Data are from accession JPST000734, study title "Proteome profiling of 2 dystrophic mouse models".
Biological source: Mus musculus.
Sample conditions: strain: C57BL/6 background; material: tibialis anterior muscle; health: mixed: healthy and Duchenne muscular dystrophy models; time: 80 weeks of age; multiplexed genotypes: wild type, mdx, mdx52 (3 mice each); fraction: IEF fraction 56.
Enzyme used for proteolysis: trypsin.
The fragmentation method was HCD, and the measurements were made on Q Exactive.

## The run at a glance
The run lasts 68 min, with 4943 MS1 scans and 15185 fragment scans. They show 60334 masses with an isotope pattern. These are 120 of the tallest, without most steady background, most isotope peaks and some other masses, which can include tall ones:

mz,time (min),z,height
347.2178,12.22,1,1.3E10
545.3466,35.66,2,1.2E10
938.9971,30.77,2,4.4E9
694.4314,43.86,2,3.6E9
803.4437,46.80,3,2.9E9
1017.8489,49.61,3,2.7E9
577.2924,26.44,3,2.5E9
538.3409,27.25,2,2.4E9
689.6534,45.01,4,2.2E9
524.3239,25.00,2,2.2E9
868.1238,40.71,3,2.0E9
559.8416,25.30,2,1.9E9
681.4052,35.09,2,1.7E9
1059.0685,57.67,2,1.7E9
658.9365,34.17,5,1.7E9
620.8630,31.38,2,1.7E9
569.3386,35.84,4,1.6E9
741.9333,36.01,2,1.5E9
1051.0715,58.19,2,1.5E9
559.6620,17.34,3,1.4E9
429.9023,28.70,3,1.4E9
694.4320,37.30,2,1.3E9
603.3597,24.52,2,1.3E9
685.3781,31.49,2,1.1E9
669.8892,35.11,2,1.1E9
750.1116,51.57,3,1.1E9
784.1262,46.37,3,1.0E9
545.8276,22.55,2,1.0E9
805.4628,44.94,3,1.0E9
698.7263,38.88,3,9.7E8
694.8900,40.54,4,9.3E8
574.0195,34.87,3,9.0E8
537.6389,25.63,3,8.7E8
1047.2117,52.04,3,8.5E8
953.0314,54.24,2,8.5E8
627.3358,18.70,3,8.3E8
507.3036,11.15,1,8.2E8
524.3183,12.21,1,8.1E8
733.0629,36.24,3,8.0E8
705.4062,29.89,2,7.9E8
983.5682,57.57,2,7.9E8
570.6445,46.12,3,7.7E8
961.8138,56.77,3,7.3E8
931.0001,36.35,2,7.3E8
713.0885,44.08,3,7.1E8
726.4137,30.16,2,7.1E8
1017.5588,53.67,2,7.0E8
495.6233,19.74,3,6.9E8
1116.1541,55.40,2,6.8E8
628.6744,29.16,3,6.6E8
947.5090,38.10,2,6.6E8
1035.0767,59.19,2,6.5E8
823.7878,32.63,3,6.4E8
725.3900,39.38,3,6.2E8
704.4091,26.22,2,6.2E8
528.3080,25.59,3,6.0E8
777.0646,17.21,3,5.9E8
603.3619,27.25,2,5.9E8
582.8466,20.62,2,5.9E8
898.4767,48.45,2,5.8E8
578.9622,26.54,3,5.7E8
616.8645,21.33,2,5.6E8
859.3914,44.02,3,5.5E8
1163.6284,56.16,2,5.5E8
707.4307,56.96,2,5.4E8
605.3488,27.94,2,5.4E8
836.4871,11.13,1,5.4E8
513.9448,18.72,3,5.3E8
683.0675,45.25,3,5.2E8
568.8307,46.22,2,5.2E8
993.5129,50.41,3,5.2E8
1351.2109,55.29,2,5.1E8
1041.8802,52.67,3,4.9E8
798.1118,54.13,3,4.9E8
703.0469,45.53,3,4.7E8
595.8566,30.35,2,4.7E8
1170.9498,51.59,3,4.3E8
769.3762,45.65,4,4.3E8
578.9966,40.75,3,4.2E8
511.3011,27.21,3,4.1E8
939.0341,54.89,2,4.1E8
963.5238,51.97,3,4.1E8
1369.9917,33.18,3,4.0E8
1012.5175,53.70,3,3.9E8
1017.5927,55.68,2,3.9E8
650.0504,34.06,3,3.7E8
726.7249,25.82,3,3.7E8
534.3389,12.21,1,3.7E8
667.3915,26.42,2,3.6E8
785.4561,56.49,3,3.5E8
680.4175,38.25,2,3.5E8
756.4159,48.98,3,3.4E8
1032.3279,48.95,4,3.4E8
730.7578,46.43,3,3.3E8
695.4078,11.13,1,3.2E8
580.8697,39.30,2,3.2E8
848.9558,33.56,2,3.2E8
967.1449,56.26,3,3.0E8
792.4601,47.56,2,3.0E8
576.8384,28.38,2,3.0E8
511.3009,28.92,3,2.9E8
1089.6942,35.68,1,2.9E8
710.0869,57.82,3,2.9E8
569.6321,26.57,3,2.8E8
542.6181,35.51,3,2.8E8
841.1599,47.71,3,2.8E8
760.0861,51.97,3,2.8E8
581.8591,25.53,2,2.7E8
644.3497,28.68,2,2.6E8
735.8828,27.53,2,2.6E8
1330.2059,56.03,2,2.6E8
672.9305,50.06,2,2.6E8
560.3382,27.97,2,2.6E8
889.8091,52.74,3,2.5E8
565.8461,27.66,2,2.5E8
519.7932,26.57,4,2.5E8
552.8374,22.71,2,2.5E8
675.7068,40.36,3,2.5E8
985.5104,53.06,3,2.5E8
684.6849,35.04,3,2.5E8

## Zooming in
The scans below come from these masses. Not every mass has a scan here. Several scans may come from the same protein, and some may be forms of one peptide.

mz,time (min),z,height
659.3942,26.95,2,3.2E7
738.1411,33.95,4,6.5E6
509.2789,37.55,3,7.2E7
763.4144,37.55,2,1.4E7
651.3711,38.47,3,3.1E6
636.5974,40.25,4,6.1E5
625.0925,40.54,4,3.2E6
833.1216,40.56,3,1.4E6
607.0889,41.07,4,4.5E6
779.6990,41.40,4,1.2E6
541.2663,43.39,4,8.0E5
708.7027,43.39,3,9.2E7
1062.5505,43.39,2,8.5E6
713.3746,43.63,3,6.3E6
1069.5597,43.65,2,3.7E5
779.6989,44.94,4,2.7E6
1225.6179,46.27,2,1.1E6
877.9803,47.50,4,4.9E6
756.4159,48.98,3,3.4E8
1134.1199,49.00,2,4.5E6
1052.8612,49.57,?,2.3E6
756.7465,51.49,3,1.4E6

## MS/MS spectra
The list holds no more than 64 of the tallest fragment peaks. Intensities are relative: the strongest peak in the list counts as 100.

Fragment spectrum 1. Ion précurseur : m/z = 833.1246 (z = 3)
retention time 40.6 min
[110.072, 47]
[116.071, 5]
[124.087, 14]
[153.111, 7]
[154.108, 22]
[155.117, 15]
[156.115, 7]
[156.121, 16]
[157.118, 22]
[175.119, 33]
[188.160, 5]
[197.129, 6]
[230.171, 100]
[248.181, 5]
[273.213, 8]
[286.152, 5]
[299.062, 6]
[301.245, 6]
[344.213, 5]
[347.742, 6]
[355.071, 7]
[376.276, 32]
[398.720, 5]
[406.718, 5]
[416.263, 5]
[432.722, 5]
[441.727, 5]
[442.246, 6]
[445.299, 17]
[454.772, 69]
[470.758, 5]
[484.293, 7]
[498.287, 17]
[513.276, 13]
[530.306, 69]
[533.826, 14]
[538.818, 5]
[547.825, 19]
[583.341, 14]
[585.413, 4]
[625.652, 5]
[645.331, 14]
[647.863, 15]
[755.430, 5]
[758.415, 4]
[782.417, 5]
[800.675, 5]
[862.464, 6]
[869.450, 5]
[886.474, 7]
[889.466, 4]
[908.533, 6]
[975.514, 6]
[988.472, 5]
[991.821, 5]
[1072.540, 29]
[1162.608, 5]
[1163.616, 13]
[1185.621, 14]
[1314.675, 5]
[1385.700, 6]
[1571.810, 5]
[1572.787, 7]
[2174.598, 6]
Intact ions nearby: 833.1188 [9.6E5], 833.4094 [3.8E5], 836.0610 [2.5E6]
Suggested sequence: (tmt)-K(tmt)HADTVAELGEQIDNLQR at M+2 - 90%
Peaks accounted for: 110.072 (immonium H), 175.119 (y1+), 230.171 (intact tag), 286.152 (y2-NH3+), 416.263 (y3+), 513.276 (y4-NH3+), 530.306 (y4+), 645.331 (y5+), 758.415 (y6+), 869.450 (y7-NH3+), 886.474 (y7+), 1072.540 (y9+), 1185.621 (y10+), 1314.675 (y11+), 1385.700 (y12+)

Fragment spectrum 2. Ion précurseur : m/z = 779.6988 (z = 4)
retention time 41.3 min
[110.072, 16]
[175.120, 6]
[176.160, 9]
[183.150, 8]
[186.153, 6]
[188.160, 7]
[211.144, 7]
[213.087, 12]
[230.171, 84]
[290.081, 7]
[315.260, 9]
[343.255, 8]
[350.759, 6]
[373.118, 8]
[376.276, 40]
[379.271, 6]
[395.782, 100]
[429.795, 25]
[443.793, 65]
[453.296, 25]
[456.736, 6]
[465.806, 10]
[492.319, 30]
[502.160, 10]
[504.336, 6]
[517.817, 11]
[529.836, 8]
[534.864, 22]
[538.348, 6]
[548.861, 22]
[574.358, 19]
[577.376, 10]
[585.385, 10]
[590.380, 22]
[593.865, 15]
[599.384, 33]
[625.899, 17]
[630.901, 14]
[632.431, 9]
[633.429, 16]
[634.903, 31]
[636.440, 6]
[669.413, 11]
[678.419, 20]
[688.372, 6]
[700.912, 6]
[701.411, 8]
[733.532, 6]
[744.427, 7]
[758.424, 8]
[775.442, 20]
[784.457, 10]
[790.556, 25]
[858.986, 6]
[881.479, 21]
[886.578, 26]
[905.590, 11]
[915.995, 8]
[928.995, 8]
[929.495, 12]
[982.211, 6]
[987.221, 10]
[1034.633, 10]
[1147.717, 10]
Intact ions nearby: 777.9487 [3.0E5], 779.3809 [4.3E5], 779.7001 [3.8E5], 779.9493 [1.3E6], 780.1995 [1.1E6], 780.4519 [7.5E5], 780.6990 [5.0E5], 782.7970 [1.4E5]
Suggested sequence: (tmt)-TK(tmt)LEQQVDDLEGS(-h2o)LEQEK(tmt)K(tmt) - 10%; or (tmt)-TK(tmt)LEQQVDDLE(-h2o)GSLEQEK(tmt)K(tmt) - 10%; or (tmt)-TK(tmt)LEQQVDDLEGSLE(-h2o)QEK(tmt)K(tmt) - 10%; or (tmt)-TK(tmt)LEQQVDDLEGSLEQE(-h2o)K(tmt)K(tmt) - 10%
The fragments leave the site open.
Peaks accounted for (first sequence): 230.171 (intact tag), 376.276 (y1+), 465.806 (b4++), 529.836 (b5++), 593.865 (b6++), 700.912 (b8++), 701.411 (b8++ iso1), 733.532 (y2+), 744.427 (y9++), 758.424 (b9++), 775.442 (prec-NH3++++), 915.995 (y12++)

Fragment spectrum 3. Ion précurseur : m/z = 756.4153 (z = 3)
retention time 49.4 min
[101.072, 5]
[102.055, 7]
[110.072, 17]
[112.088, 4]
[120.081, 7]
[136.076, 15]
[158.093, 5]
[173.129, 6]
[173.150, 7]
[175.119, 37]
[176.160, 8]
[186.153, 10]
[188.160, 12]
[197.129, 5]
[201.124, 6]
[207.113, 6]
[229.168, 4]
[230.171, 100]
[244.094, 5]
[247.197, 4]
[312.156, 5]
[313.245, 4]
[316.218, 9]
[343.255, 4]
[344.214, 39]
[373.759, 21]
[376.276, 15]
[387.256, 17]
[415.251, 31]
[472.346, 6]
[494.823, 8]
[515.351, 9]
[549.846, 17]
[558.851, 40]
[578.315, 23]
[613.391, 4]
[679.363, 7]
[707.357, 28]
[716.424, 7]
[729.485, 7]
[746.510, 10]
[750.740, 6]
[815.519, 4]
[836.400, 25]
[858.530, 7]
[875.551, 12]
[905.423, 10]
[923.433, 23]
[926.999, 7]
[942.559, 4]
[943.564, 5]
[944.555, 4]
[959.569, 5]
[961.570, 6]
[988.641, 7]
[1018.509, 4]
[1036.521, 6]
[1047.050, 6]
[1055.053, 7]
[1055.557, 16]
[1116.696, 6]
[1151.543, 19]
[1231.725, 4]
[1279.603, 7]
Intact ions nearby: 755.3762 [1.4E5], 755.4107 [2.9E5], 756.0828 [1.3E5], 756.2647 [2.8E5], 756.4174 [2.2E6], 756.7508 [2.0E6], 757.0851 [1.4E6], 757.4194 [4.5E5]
Suggested sequence: (tmt)-NAYEESLDQLETLK(tmt)R - 99%
Peaks accounted for: 101.072 (immonium Q), 102.055 (immonium E), 112.088 (immonium R-NH3), 136.076 (immonium Y), 158.093 (y1-NH3+), 173.129 (internal SL-CO), 175.119 (y1+), 201.124 (internal SL), 230.171 (intact tag), 244.094 (internal DQ), 316.218 (a1+), 344.214 (b1+), 373.759 (y4++), 387.256 (a2+), 415.251 (b2+), 494.823 (y6++), 515.351 (y2-NH3+), 549.846 (y7-H2O++), 558.851 (y7++), 578.315 (b3+), 679.363 (a4+), 707.357 (b4+), 716.424 (y10++), 729.485 (y4-NH3+), 746.510 (y4+), 750.740 (prec-NH3+++), 836.400 (b5+), 858.530 (y5-NH3+), 875.551 (y5+), 905.423 (b6-H2O+), 923.433 (b6+), 926.999 (y13++), 988.641 (y6+), 1018.509 (b7-H2O+), 1036.521 (b7+), 1116.696 (y7+), 1151.543 (b8+), 1231.725 (y8+), 1279.603 (b9+)

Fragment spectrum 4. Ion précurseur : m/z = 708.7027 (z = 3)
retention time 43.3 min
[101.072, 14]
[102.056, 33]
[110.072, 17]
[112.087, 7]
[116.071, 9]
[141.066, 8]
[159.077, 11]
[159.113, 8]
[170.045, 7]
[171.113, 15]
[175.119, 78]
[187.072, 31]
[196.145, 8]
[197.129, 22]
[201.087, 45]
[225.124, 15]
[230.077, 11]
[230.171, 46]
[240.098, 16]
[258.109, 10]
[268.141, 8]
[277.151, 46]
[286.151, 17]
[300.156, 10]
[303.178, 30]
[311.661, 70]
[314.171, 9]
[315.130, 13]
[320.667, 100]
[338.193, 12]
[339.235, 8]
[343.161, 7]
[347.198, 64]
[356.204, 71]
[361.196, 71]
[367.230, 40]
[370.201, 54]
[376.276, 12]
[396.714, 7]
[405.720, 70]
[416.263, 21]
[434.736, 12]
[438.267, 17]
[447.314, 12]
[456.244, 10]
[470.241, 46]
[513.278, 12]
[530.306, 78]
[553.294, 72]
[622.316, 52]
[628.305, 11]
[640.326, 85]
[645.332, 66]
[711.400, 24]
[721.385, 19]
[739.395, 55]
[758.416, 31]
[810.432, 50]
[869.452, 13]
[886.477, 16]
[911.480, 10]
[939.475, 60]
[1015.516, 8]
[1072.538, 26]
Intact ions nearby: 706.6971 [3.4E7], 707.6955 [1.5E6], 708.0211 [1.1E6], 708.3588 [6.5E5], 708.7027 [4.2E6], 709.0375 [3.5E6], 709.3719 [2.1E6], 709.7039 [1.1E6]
Suggested sequence: (tmt)-HADSVAELGEQIDNLQR - 99%
Peaks accounted for: 101.072 (immonium Q), 102.056 (immonium E), 110.072 (immonium H), 112.087 (immonium R-NH3), 159.077 (internal AD-CO), 171.113 (internal VA), 175.119 (y1+), 187.072 (internal AD), 201.087 (internal AE), 230.077 (internal DN), 230.171 (intact tag), 240.098 (internal EQ-H2O), 258.109 (internal EQ), 277.151 (b3++), 286.151 (y2-NH3+), 300.156 (internal VAE), 303.178 (y2+), 311.661 (b4-H2O++), 314.171 (internal AEL), 315.130 (internal GEQ), 320.667 (b4++), 339.235 (a1+), 343.161 (internal IDN), 361.196 (b5-H2O++), 367.230 (b1+), 370.201 (b5++), 396.714 (b6-H2O++), 405.720 (b6++), 416.263 (y3+), 434.736 (y7-H2O++), 438.267 (b2+), 456.244 (internal IDNL), 470.241 (b7++), 513.278 (y4-NH3+), 530.306 (y4+), 553.294 (b3+), 622.316 (b4-H2O+), 628.305 (y5-NH3+), 640.326 (b4+), 645.332 (y5+), 711.400 (a5+), 721.385 (b5-H2O+), 739.395 (b5+), 758.416 (y6+), 810.432 (b6+), 869.452 (y7-NH3+), 886.477 (y7+), 911.480 (a7+), 939.475 (b7+), 1015.516 (y8+), 1072.538 (y9+)

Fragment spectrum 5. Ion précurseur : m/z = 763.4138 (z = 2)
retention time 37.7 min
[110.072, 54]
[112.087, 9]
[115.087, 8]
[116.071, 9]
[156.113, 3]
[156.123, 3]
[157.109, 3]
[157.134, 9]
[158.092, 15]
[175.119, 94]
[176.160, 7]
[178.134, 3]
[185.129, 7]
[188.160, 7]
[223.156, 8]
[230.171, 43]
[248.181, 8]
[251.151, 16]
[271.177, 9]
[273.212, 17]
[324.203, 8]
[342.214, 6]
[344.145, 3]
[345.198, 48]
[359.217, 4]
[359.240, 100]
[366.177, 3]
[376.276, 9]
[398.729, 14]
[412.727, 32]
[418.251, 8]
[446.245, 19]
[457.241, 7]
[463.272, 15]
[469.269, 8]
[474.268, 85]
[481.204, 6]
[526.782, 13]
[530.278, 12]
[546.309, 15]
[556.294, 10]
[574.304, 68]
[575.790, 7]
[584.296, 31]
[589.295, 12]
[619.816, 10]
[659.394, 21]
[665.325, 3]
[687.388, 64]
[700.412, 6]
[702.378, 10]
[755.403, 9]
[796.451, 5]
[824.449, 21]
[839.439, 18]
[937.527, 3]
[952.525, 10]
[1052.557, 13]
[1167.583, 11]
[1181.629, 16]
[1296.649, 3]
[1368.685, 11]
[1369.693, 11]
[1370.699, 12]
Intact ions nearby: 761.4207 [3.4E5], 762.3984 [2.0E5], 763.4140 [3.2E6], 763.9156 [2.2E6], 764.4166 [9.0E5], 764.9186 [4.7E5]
Suggested sequence: (tmt)-DTQLHLDDALR - 99%
Peaks accounted for: 110.072 (immonium H), 112.087 (immonium R-NH3), 157.109 (y1-H2O+), 157.134 (internal AL-CO), 158.092 (y1-NH3+), 175.119 (y1+), 185.129 (internal AL), 223.156 (internal LH-CO), 230.171 (intact tag), 251.151 (internal LH), 271.177 (y2-NH3+), 342.214 (y3-NH3+), 344.145 (internal LDD), 345.198 (b1+), 359.240 (y3+), 366.177 (internal HLD), 412.727 (b5++), 418.251 (a2+), 446.245 (b2+), 457.241 (y4-NH3+), 469.269 (b6++), 474.268 (y4+), 481.204 (internal HLDD), 526.782 (b7++), 546.309 (a3+), 556.294 (b3-H2O+), 574.304 (b3+), 584.296 (b8++), 589.295 (y5+), 619.816 (b9++), 659.394 (a4+), 687.388 (b4+), 702.378 (y6+), 796.451 (a5+), 824.449 (b5+), 839.439 (y7+), 937.527 (b6+), 952.525 (y8+), 1052.557 (b7+), 1167.583 (b8+), 1181.629 (y10+)

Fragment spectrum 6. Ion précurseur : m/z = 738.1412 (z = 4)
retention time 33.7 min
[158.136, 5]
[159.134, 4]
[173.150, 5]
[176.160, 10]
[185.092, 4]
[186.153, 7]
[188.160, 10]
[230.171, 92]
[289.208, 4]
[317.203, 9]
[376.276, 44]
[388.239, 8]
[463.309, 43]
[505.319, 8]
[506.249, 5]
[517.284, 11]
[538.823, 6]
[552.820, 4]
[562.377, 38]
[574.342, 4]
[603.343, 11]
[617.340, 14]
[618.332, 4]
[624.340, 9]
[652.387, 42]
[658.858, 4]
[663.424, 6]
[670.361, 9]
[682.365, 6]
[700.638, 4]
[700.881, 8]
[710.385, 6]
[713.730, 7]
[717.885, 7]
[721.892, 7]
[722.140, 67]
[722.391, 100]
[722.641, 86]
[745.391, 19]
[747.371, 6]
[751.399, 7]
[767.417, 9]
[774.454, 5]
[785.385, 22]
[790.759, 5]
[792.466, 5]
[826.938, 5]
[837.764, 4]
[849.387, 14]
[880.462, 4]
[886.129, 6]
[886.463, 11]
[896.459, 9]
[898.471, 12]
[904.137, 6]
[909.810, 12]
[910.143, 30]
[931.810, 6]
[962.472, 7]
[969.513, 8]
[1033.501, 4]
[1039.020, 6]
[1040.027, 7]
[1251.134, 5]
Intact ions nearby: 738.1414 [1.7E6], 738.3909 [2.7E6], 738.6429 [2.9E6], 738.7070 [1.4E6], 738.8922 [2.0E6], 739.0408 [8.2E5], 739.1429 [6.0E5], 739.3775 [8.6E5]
Suggested sequence: (tmt)-SAETEK(tmt)EMANM(ox)K(tmt)EDFEK(tmt) - 90%; or (tmt)-SAETEK(tmt)EM(ox)ANMK(tmt)EDFEK(tmt) - 10%
The fragments leave the site open.
Peaks accounted for (first sequence): 230.171 (intact tag), 289.208 (a1+), 317.203 (b1+), 376.276 (y1+), 388.239 (b2+), 505.319 (y2+), 517.284 (b3+), 552.820 (b6++), 617.340 (b7++), 618.332 (b4+), 652.387 (y3+), 700.881 (y7++), 722.140 (prec-CH4SO++++), 722.391 (prec-CH4SO++++ iso1), 722.641 (prec-CH4SO++++ iso2), 747.371 (b5+), 767.417 (y4+), 896.459 (y5+)

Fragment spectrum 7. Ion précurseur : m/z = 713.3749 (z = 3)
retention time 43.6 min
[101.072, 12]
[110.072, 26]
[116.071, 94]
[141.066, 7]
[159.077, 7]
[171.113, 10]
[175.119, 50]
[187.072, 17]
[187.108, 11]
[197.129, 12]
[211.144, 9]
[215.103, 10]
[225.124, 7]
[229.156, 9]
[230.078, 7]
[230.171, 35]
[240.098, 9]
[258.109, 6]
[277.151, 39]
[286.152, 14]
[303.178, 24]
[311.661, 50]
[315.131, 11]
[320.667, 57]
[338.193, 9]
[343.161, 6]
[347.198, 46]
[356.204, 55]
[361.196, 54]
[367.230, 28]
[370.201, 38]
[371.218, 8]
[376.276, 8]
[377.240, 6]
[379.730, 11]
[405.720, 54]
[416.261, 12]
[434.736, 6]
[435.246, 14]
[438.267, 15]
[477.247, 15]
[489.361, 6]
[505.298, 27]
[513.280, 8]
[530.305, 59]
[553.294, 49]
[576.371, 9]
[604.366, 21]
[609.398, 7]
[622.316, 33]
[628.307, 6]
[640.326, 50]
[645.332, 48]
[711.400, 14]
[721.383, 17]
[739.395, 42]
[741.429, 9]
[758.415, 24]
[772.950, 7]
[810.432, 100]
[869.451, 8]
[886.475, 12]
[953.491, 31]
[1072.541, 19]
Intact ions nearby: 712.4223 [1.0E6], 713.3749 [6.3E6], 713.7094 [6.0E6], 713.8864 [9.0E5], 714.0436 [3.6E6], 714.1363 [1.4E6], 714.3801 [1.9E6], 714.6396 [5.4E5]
Suggested sequence: (tmt)-HADTVAELGEQIDNLQR - 99%
Peaks accounted for: 101.072 (immonium Q), 110.072 (immonium H), 175.119 (y1+), 230.171 (intact tag), 277.151 (b3++), 286.152 (y2-NH3+), 303.178 (y2+), 315.131 (internal GEQ), 343.161 (internal IDN), 367.230 (b1+), 416.261 (y3+), 434.736 (y7-H2O++), 438.267 (b2+), 477.247 (b7++), 513.280 (y4-NH3+), 530.305 (y4+), 553.294 (b3+), 628.307 (y5-NH3+), 645.332 (y5+), 758.415 (y6+), 869.451 (y7-NH3+), 886.475 (y7+), 953.491 (b7+), 1072.541 (y9+)

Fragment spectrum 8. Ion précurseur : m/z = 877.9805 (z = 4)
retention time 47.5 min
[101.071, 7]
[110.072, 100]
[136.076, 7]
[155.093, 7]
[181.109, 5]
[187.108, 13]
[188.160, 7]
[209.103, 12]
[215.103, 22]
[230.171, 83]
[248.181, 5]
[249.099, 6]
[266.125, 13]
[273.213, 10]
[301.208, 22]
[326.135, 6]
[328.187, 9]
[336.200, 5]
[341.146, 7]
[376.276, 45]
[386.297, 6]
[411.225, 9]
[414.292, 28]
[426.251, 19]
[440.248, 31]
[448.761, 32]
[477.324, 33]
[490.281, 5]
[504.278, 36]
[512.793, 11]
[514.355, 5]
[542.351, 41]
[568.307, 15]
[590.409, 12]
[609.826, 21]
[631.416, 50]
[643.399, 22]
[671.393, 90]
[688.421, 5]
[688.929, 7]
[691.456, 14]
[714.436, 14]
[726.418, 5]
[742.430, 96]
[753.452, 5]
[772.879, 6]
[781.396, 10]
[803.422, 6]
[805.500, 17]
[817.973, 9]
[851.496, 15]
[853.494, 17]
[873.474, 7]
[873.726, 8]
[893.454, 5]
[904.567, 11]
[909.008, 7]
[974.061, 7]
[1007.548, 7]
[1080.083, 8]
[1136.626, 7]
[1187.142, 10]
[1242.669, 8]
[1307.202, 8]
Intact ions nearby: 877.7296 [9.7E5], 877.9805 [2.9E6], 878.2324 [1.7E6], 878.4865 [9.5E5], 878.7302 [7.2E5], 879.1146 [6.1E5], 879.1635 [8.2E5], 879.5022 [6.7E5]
Suggested sequence: (tmt)-ALQEAHQQTLDDLQ(-nh3)AEEDK(tmt)VNTLTK(tmt) - 35%
Peaks accounted for: 101.071 (immonium Q), 110.072 (immonium H), 181.109 (internal AH-CO), 209.103 (internal AH), 230.171 (intact tag), 266.125 (internal HQ), 273.213 (a1+), 301.208 (b1+), 376.276 (y1+), 386.297 (a2+), 414.292 (b2+), 440.248 (b6++), 477.324 (y2+), 504.278 (b7++), 514.355 (a3+), 542.351 (b3+), 568.307 (b8++), 590.409 (y3+), 609.826 (b9-H2O++), 631.416 (y7++), 643.399 (a4+), 671.393 (b4+), 688.929 (y8++), 691.456 (y4+), 714.436 (a5+), 742.430 (b5+), 753.452 (y9++), 781.396 (b12-H2O++), 805.500 (y5+), 817.973 (y10++), 853.494 (y11++), 873.474 (prec-H2O++++), 873.726 (prec-NH3++++), 893.454 (b14-H2O++), 904.567 (y6+), 909.008 (y12++), 1007.548 (b7+), 1242.669 (y18-H2O++)

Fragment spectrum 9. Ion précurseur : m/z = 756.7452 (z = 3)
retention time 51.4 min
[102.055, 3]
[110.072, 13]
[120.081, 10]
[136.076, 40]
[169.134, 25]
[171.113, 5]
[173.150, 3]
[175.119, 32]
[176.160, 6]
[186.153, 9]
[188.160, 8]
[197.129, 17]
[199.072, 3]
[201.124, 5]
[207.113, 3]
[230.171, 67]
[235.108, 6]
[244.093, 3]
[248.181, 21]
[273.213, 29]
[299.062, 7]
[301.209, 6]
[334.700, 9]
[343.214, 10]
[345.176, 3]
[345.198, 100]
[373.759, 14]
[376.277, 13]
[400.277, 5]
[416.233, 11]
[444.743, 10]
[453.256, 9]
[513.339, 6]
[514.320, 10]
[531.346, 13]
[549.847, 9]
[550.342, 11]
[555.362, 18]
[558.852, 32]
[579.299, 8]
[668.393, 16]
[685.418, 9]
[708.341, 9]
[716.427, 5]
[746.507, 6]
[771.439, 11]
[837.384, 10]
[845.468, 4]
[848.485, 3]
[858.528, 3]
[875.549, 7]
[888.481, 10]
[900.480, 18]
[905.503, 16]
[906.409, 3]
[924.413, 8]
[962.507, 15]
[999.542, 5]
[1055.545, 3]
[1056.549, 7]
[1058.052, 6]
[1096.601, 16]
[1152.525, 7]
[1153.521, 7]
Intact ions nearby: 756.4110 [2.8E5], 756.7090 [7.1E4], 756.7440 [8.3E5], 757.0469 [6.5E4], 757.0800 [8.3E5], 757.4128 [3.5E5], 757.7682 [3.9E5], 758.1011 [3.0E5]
Compared with scan 3, this peptide measures about 0.99 Da heavier. Recurring here: that scan's y1+, y4+, y4++, y5+, y7++ and y10++. Shifted by that mass: scan 3's b1+ to 345.198, b2+ to 416.233, b3+ to 579.299, b4+ to 708.341, b5+ to 837.384.
Suggested sequence: (tmt)-N(deam)AYEESLDQLETLK(tmt)R - 99%
Peaks accounted for: 102.055 (immonium E), 136.076 (immonium Y), 175.119 (y1+), 201.124 (internal SL), 207.113 (internal AY-CO), 230.171 (intact tag), 235.108 (internal AY), 244.093 (internal DQ), 345.198 (b1+), 373.759 (y4++), 416.233 (b2+), 549.847 (y7-H2O++), 550.342 (y7-NH3++), 558.852 (y7++), 579.299 (b3+), 708.341 (b4+), 716.427 (y10++), 746.507 (y4+), 837.384 (b5+), 845.468 (y12++), 858.528 (y5-NH3+), 875.549 (y5+), 906.409 (b6-H2O+), 924.413 (b6+), 962.507 (y14++), 1152.525 (b8+), 1153.521 (b8+ iso1)

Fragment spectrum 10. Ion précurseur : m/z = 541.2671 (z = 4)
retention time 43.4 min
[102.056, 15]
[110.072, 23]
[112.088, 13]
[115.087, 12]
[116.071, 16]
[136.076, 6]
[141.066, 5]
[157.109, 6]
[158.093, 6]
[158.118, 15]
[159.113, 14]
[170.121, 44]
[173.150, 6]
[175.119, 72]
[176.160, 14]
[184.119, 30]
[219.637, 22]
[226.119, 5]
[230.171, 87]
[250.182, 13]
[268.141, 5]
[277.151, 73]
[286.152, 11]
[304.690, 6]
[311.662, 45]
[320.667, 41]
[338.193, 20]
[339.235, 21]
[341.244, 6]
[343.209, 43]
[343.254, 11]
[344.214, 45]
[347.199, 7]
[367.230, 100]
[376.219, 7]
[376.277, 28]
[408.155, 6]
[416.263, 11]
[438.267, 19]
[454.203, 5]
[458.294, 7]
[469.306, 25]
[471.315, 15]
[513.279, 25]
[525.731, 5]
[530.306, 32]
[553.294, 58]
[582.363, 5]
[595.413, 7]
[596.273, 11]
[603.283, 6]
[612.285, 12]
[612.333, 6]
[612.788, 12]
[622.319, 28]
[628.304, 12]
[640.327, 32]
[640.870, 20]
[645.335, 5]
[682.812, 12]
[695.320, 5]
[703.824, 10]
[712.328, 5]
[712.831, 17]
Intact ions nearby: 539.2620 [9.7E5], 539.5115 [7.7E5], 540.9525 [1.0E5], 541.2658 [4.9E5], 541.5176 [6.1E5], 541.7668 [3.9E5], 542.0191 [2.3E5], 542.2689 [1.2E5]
Against scan 4, this peptide measures about 37.95 Da heavier. Recurring here: scan 4's b2+, b3+, b3++, b4+, b4++, y1+, y3+ and y4+.
Suggested sequence: (tmt)-HADSVAELGEQIDNLQR and a calcium ion in place of two protons (+37.947 Da), position not fixed by the fragments - 90%
Peaks accounted for: 102.056 (immonium E), 110.072 (immonium H), 112.088 (immonium R-NH3), 157.109 (y1-H2O+), 158.093 (y1-NH3+), 175.119 (y1+), 184.119 (b1++), 219.637 (b2++), 230.171 (intact tag), 277.151 (b3++), 286.152 (y2-NH3+), 311.662 (b4-H2O++), 320.667 (b4++), 339.235 (a1+), 367.230 (b1+), 416.263 (y3+), 438.267 (b2+), 454.203 (y7-NH3++), 513.279 (y4-NH3+), 530.306 (y4+), 553.294 (b3+), 603.283 (y10-H2O++), 612.285 (y10++), 612.333 (a4+), 612.788 (y10++ iso1), 622.319 (b4-H2O+), 640.327 (b4+), 712.328 (y12++)

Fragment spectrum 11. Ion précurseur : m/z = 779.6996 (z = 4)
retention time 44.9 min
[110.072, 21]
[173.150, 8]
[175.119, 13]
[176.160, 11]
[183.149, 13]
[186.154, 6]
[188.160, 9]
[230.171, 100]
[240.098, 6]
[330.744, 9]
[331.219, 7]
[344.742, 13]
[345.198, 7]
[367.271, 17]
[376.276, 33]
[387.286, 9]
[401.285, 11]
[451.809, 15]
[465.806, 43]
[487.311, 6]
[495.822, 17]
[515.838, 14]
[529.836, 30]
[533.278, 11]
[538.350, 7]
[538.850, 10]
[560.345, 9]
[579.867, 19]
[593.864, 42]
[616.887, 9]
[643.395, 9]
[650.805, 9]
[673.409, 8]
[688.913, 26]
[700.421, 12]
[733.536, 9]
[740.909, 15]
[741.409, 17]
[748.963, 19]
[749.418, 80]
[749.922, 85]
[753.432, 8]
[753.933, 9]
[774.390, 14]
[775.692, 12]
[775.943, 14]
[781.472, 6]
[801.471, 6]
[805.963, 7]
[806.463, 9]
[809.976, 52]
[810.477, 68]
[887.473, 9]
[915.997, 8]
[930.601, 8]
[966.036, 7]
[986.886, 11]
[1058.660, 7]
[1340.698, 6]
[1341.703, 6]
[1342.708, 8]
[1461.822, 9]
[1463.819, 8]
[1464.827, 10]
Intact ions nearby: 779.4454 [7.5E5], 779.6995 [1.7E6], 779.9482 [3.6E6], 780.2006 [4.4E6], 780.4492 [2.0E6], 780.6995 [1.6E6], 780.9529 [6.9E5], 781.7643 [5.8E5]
Suggested sequence: (tmt)-TK(tmt)LEQQVD(-h2o)DLEGSLEQEK(tmt)K(tmt) - 45%; or (tmt)-TK(tmt)LEQQVDD(-h2o)LEGSLEQEK(tmt)K(tmt) - 45%
The fragments leave the site open.
Peaks accounted for (first sequence): 230.171 (intact tag), 331.219 (b1+), 344.742 (b2++), 367.271 (y2++), 376.276 (y1+), 401.285 (b3++), 465.806 (b4++), 487.311 (y4-NH3++), 495.822 (y4++), 529.836 (b5++), 560.345 (y5++), 593.864 (b6++), 616.887 (y6++), 643.395 (b7++), 688.913 (y8++), 733.536 (y2+), 740.909 (b9-NH3++), 741.409 (b9-NH3++ iso1), 749.418 (b9++), 749.922 (b9++ iso1), 753.432 (y9++), 753.933 (y9++ iso1), 805.963 (b10++), 806.463 (b10++ iso1), 809.976 (y10++), 810.477 (y10++ iso1), 915.997 (y12++), 930.601 (b4+), 1058.660 (b5+)

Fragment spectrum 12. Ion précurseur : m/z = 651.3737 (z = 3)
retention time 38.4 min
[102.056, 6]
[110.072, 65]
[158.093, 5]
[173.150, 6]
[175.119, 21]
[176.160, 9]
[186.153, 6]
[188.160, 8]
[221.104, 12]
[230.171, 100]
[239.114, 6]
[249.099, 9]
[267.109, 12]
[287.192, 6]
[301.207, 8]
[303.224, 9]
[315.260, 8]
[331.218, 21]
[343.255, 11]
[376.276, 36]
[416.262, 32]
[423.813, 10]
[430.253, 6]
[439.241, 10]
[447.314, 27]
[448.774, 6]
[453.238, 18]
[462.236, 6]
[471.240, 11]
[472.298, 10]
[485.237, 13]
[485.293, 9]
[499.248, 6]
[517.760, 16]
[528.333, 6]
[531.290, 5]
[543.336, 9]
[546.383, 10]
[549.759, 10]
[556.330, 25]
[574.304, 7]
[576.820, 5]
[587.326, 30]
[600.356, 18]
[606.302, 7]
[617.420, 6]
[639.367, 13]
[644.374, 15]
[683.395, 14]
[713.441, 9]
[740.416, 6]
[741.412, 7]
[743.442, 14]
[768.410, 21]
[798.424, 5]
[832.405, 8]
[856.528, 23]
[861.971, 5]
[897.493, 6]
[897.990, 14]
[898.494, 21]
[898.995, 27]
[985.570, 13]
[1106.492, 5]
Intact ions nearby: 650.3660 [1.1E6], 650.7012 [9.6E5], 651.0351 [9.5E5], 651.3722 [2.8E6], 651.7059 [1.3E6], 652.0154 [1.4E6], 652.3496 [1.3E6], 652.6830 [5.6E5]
Suggested sequence: (tmt)-LEDEC(cam)TELK(tmt)K(tmt) - 40%
Peaks accounted for: 102.056 (immonium E), 230.171 (intact tag), 315.260 (a1+), 343.255 (b1+), 376.276 (y1+), 423.813 (y3++), 472.298 (b2+), 587.326 (b3+), 683.395 (y7++), 1106.492 (b7+)

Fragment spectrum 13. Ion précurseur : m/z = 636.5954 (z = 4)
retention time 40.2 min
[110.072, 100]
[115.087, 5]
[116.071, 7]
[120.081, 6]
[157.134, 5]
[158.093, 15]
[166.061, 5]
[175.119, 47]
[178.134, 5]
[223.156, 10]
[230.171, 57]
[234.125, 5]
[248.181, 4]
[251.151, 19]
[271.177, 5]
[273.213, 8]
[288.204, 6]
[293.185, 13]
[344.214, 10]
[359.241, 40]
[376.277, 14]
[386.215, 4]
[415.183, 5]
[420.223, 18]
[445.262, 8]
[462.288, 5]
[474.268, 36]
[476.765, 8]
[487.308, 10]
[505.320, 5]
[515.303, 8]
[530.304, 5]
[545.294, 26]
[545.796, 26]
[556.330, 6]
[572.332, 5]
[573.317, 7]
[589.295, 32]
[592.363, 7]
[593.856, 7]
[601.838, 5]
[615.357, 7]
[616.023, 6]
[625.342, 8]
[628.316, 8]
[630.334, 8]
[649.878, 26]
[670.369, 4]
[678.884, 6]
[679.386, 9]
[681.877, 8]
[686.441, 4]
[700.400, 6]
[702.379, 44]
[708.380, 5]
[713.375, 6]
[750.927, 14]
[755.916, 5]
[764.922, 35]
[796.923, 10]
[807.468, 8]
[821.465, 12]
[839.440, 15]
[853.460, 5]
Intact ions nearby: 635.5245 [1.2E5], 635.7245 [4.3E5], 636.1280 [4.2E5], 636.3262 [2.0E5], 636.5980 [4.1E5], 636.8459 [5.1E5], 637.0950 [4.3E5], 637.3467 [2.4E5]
Against scan 5, this peptide measures about 1017.54 Da heavier. The peaks in common include scan 5's y1+, y3+, y4+, y5+, y6+ and y7+.
Suggested sequence: (tmt)-NTQGM(ox)LK(tmt)DTQLHLDDALR - 99%
Peaks accounted for: 110.072 (immonium H), 158.093 (y1-NH3+), 175.119 (y1+), 223.156 (internal LH-CO), 230.171 (intact tag), 251.151 (internal LH), 271.177 (y2-NH3+), 288.204 (y2+), 344.214 (b1+), 359.241 (y3+), 415.183 (internal LDDA), 420.223 (y7++), 445.262 (b2+), 474.268 (y4+), 476.765 (y8++), 573.317 (b3+), 589.295 (y5+), 615.357 (b7-H2O++), 681.877 (b8++), 702.379 (y6+), 713.375 (b5-CH4SO+), 839.440 (y7+)

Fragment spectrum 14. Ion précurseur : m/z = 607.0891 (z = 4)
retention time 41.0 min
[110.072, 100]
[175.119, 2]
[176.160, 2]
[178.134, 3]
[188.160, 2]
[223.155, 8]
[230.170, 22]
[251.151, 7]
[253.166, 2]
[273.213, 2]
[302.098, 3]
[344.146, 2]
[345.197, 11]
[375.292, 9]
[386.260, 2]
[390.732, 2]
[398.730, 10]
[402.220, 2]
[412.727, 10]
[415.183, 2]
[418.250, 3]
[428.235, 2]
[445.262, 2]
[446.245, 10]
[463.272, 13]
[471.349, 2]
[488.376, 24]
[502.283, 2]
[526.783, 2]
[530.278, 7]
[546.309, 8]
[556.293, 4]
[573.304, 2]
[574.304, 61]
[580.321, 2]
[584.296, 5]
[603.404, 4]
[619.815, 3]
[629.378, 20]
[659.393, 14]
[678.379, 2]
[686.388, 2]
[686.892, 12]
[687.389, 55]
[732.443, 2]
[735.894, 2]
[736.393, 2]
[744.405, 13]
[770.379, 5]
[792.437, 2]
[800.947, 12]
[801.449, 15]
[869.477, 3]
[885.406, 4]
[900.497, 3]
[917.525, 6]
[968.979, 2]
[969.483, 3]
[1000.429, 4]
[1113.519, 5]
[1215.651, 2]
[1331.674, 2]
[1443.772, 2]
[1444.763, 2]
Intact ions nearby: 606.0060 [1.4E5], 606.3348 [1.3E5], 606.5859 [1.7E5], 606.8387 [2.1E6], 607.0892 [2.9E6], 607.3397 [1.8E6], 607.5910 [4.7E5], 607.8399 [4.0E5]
Against scan 5, the neutral mass is about 899.51 Da heavier. Recurring here: that scan's b1+, b2+, b3+, b4+, b5++, b7++, b8++ and b9++.
Suggested sequence: (tmt)-DTQLHLDDALRGQEDLK(tmt) - 70%
Peaks accounted for: 110.072 (immonium H), 223.155 (internal LH-CO), 230.170 (intact tag), 251.151 (internal LH), 302.098 (internal DDA), 344.146 (internal LDD), 345.197 (b1+), 412.727 (b5++), 415.183 (internal LDDA), 418.250 (a2+), 428.235 (b2-H2O+), 446.245 (b2+), 471.349 (y2-H2O+), 526.783 (b7++), 546.309 (a3+), 556.293 (b3-H2O+), 574.304 (b3+), 580.321 (y13+++), 584.296 (b8++), 619.815 (b9++), 659.393 (a4+), 678.379 (y10-H2O++), 687.389 (b4+), 735.894 (y11-H2O++), 736.393 (y11-H2O++ iso1), 792.437 (y12-H2O++), 900.497 (y6-H2O+), 968.979 (b15++), 969.483 (b15++ iso1)

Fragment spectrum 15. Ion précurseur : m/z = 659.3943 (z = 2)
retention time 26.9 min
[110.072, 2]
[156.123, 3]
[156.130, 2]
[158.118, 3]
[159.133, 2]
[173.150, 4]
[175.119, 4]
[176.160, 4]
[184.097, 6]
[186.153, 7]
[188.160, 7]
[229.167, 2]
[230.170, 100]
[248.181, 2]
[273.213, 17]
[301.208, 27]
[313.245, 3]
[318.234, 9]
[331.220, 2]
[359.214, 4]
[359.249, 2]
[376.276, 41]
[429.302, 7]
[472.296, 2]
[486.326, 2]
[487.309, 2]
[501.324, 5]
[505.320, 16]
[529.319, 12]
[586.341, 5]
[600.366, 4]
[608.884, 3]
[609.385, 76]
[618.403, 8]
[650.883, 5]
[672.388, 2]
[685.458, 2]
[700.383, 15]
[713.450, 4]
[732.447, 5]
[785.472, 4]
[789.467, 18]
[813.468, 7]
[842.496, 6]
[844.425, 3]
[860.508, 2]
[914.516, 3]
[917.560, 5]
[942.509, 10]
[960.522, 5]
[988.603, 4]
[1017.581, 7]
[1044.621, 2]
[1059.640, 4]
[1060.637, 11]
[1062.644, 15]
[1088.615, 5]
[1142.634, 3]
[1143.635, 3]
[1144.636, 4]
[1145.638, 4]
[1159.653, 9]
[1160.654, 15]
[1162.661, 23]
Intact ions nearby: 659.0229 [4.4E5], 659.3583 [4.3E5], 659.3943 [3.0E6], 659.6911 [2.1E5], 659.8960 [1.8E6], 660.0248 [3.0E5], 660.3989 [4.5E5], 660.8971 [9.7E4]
Suggested sequence: (tmt)-AK(succ)GNLEK(tmt) - 90%
Peaks accounted for: 230.170 (intact tag), 273.213 (a1+), 301.208 (b1+), 359.249 (y1-NH3+), 376.276 (y1+), 487.309 (y2-H2O+), 501.324 (a2+), 505.320 (y2+), 529.319 (b2+), 586.341 (b3+), 618.403 (y3+), 650.883 (prec-NH3++), 672.388 (a4+), 700.383 (b4+), 732.447 (y4+), 785.472 (a5+), 789.467 (y5+), 813.468 (b5+), 914.516 (a6+), 942.509 (b6+), 1017.581 (y6+)

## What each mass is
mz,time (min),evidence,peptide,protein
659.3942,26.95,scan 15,(tmt)-AK(succ)GNLEK(tmt),Myh4 (or a close relative)
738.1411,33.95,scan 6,(tmt)-SAETEK(tmt)EMANM(ox)K(tmt)EDFEK(tmt) (site uncertain),Myh4
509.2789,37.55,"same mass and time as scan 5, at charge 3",(tmt)-DTQLHLDDALR,Myh4 (or a close relative)
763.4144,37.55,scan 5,(tmt)-DTQLHLDDALR,Myh4 (or a close relative)
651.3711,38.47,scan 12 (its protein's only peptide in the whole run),(tmt)-LEDEC(cam)TELK(tmt)K(tmt) (only a guess),"Myh7b, if the peptide is right (rests on one peptide)"
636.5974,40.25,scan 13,(tmt)-NTQGM(ox)LK(tmt)DTQLHLDDALR,Myh4
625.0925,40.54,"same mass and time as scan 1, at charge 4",(tmt)-K(tmt)HADTVAELGEQIDNLQR at M+2,a variant or close relative of Myh4
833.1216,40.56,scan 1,(tmt)-K(tmt)HADTVAELGEQIDNLQR at M+2,a variant or close relative of Myh4
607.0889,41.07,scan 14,(tmt)-DTQLHLDDALRGQEDLK(tmt) (uncertain),"Myh1 (or a close relative), if the peptide is right"
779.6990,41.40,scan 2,(tmt)-TK(tmt)LEQQVDDLEGS(-h2o)LEQEK(tmt)K(tmt) (only a guess),"Myh4 (or a close relative), if the peptide is right"
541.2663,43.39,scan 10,"(tmt)-HADSVAELGEQIDNLQR plus a calcium ion in place of two protons (+37.947 Da), site not determined",Myh4 (or a close relative)
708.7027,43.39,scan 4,(tmt)-HADSVAELGEQIDNLQR,Myh4 (or a close relative)
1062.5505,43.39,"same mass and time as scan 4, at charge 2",(tmt)-HADSVAELGEQIDNLQR,Myh4 (or a close relative)
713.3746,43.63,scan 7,(tmt)-HADTVAELGEQIDNLQR,a variant or close relative of Myh4
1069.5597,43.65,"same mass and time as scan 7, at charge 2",(tmt)-HADTVAELGEQIDNLQR,a variant or close relative of Myh4
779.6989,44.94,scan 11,(tmt)-TK(tmt)LEQQVD(-h2o)DLEGSLEQEK(tmt)K(tmt) (site uncertain),Myh4 (or a close relative)
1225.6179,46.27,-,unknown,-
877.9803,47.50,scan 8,(tmt)-ALQEAHQQTLDDLQ(-nh3)AEEDK(tmt)VNTLTK(tmt) (only a guess),"Myh4 (or a close relative), if the peptide is right"
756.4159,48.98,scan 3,(tmt)-NAYEESLDQLETLK(tmt)R,Myh4 (or a close relative)
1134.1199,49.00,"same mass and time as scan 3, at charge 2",(tmt)-NAYEESLDQLETLK(tmt)R,Myh4 (or a close relative)
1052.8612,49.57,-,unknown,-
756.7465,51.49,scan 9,(tmt)-N(deam)AYEESLDQLETLK(tmt)R,Myh4 (or a close relative)

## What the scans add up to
- Scans 1, 3, 4, 5, 6, 7, 9, 10, 11, 13 and 15: 9 peptides of Myosin-4 (Myh4, Q5SX39) or of its close relatives. Scans 2 and 8 may belong here too.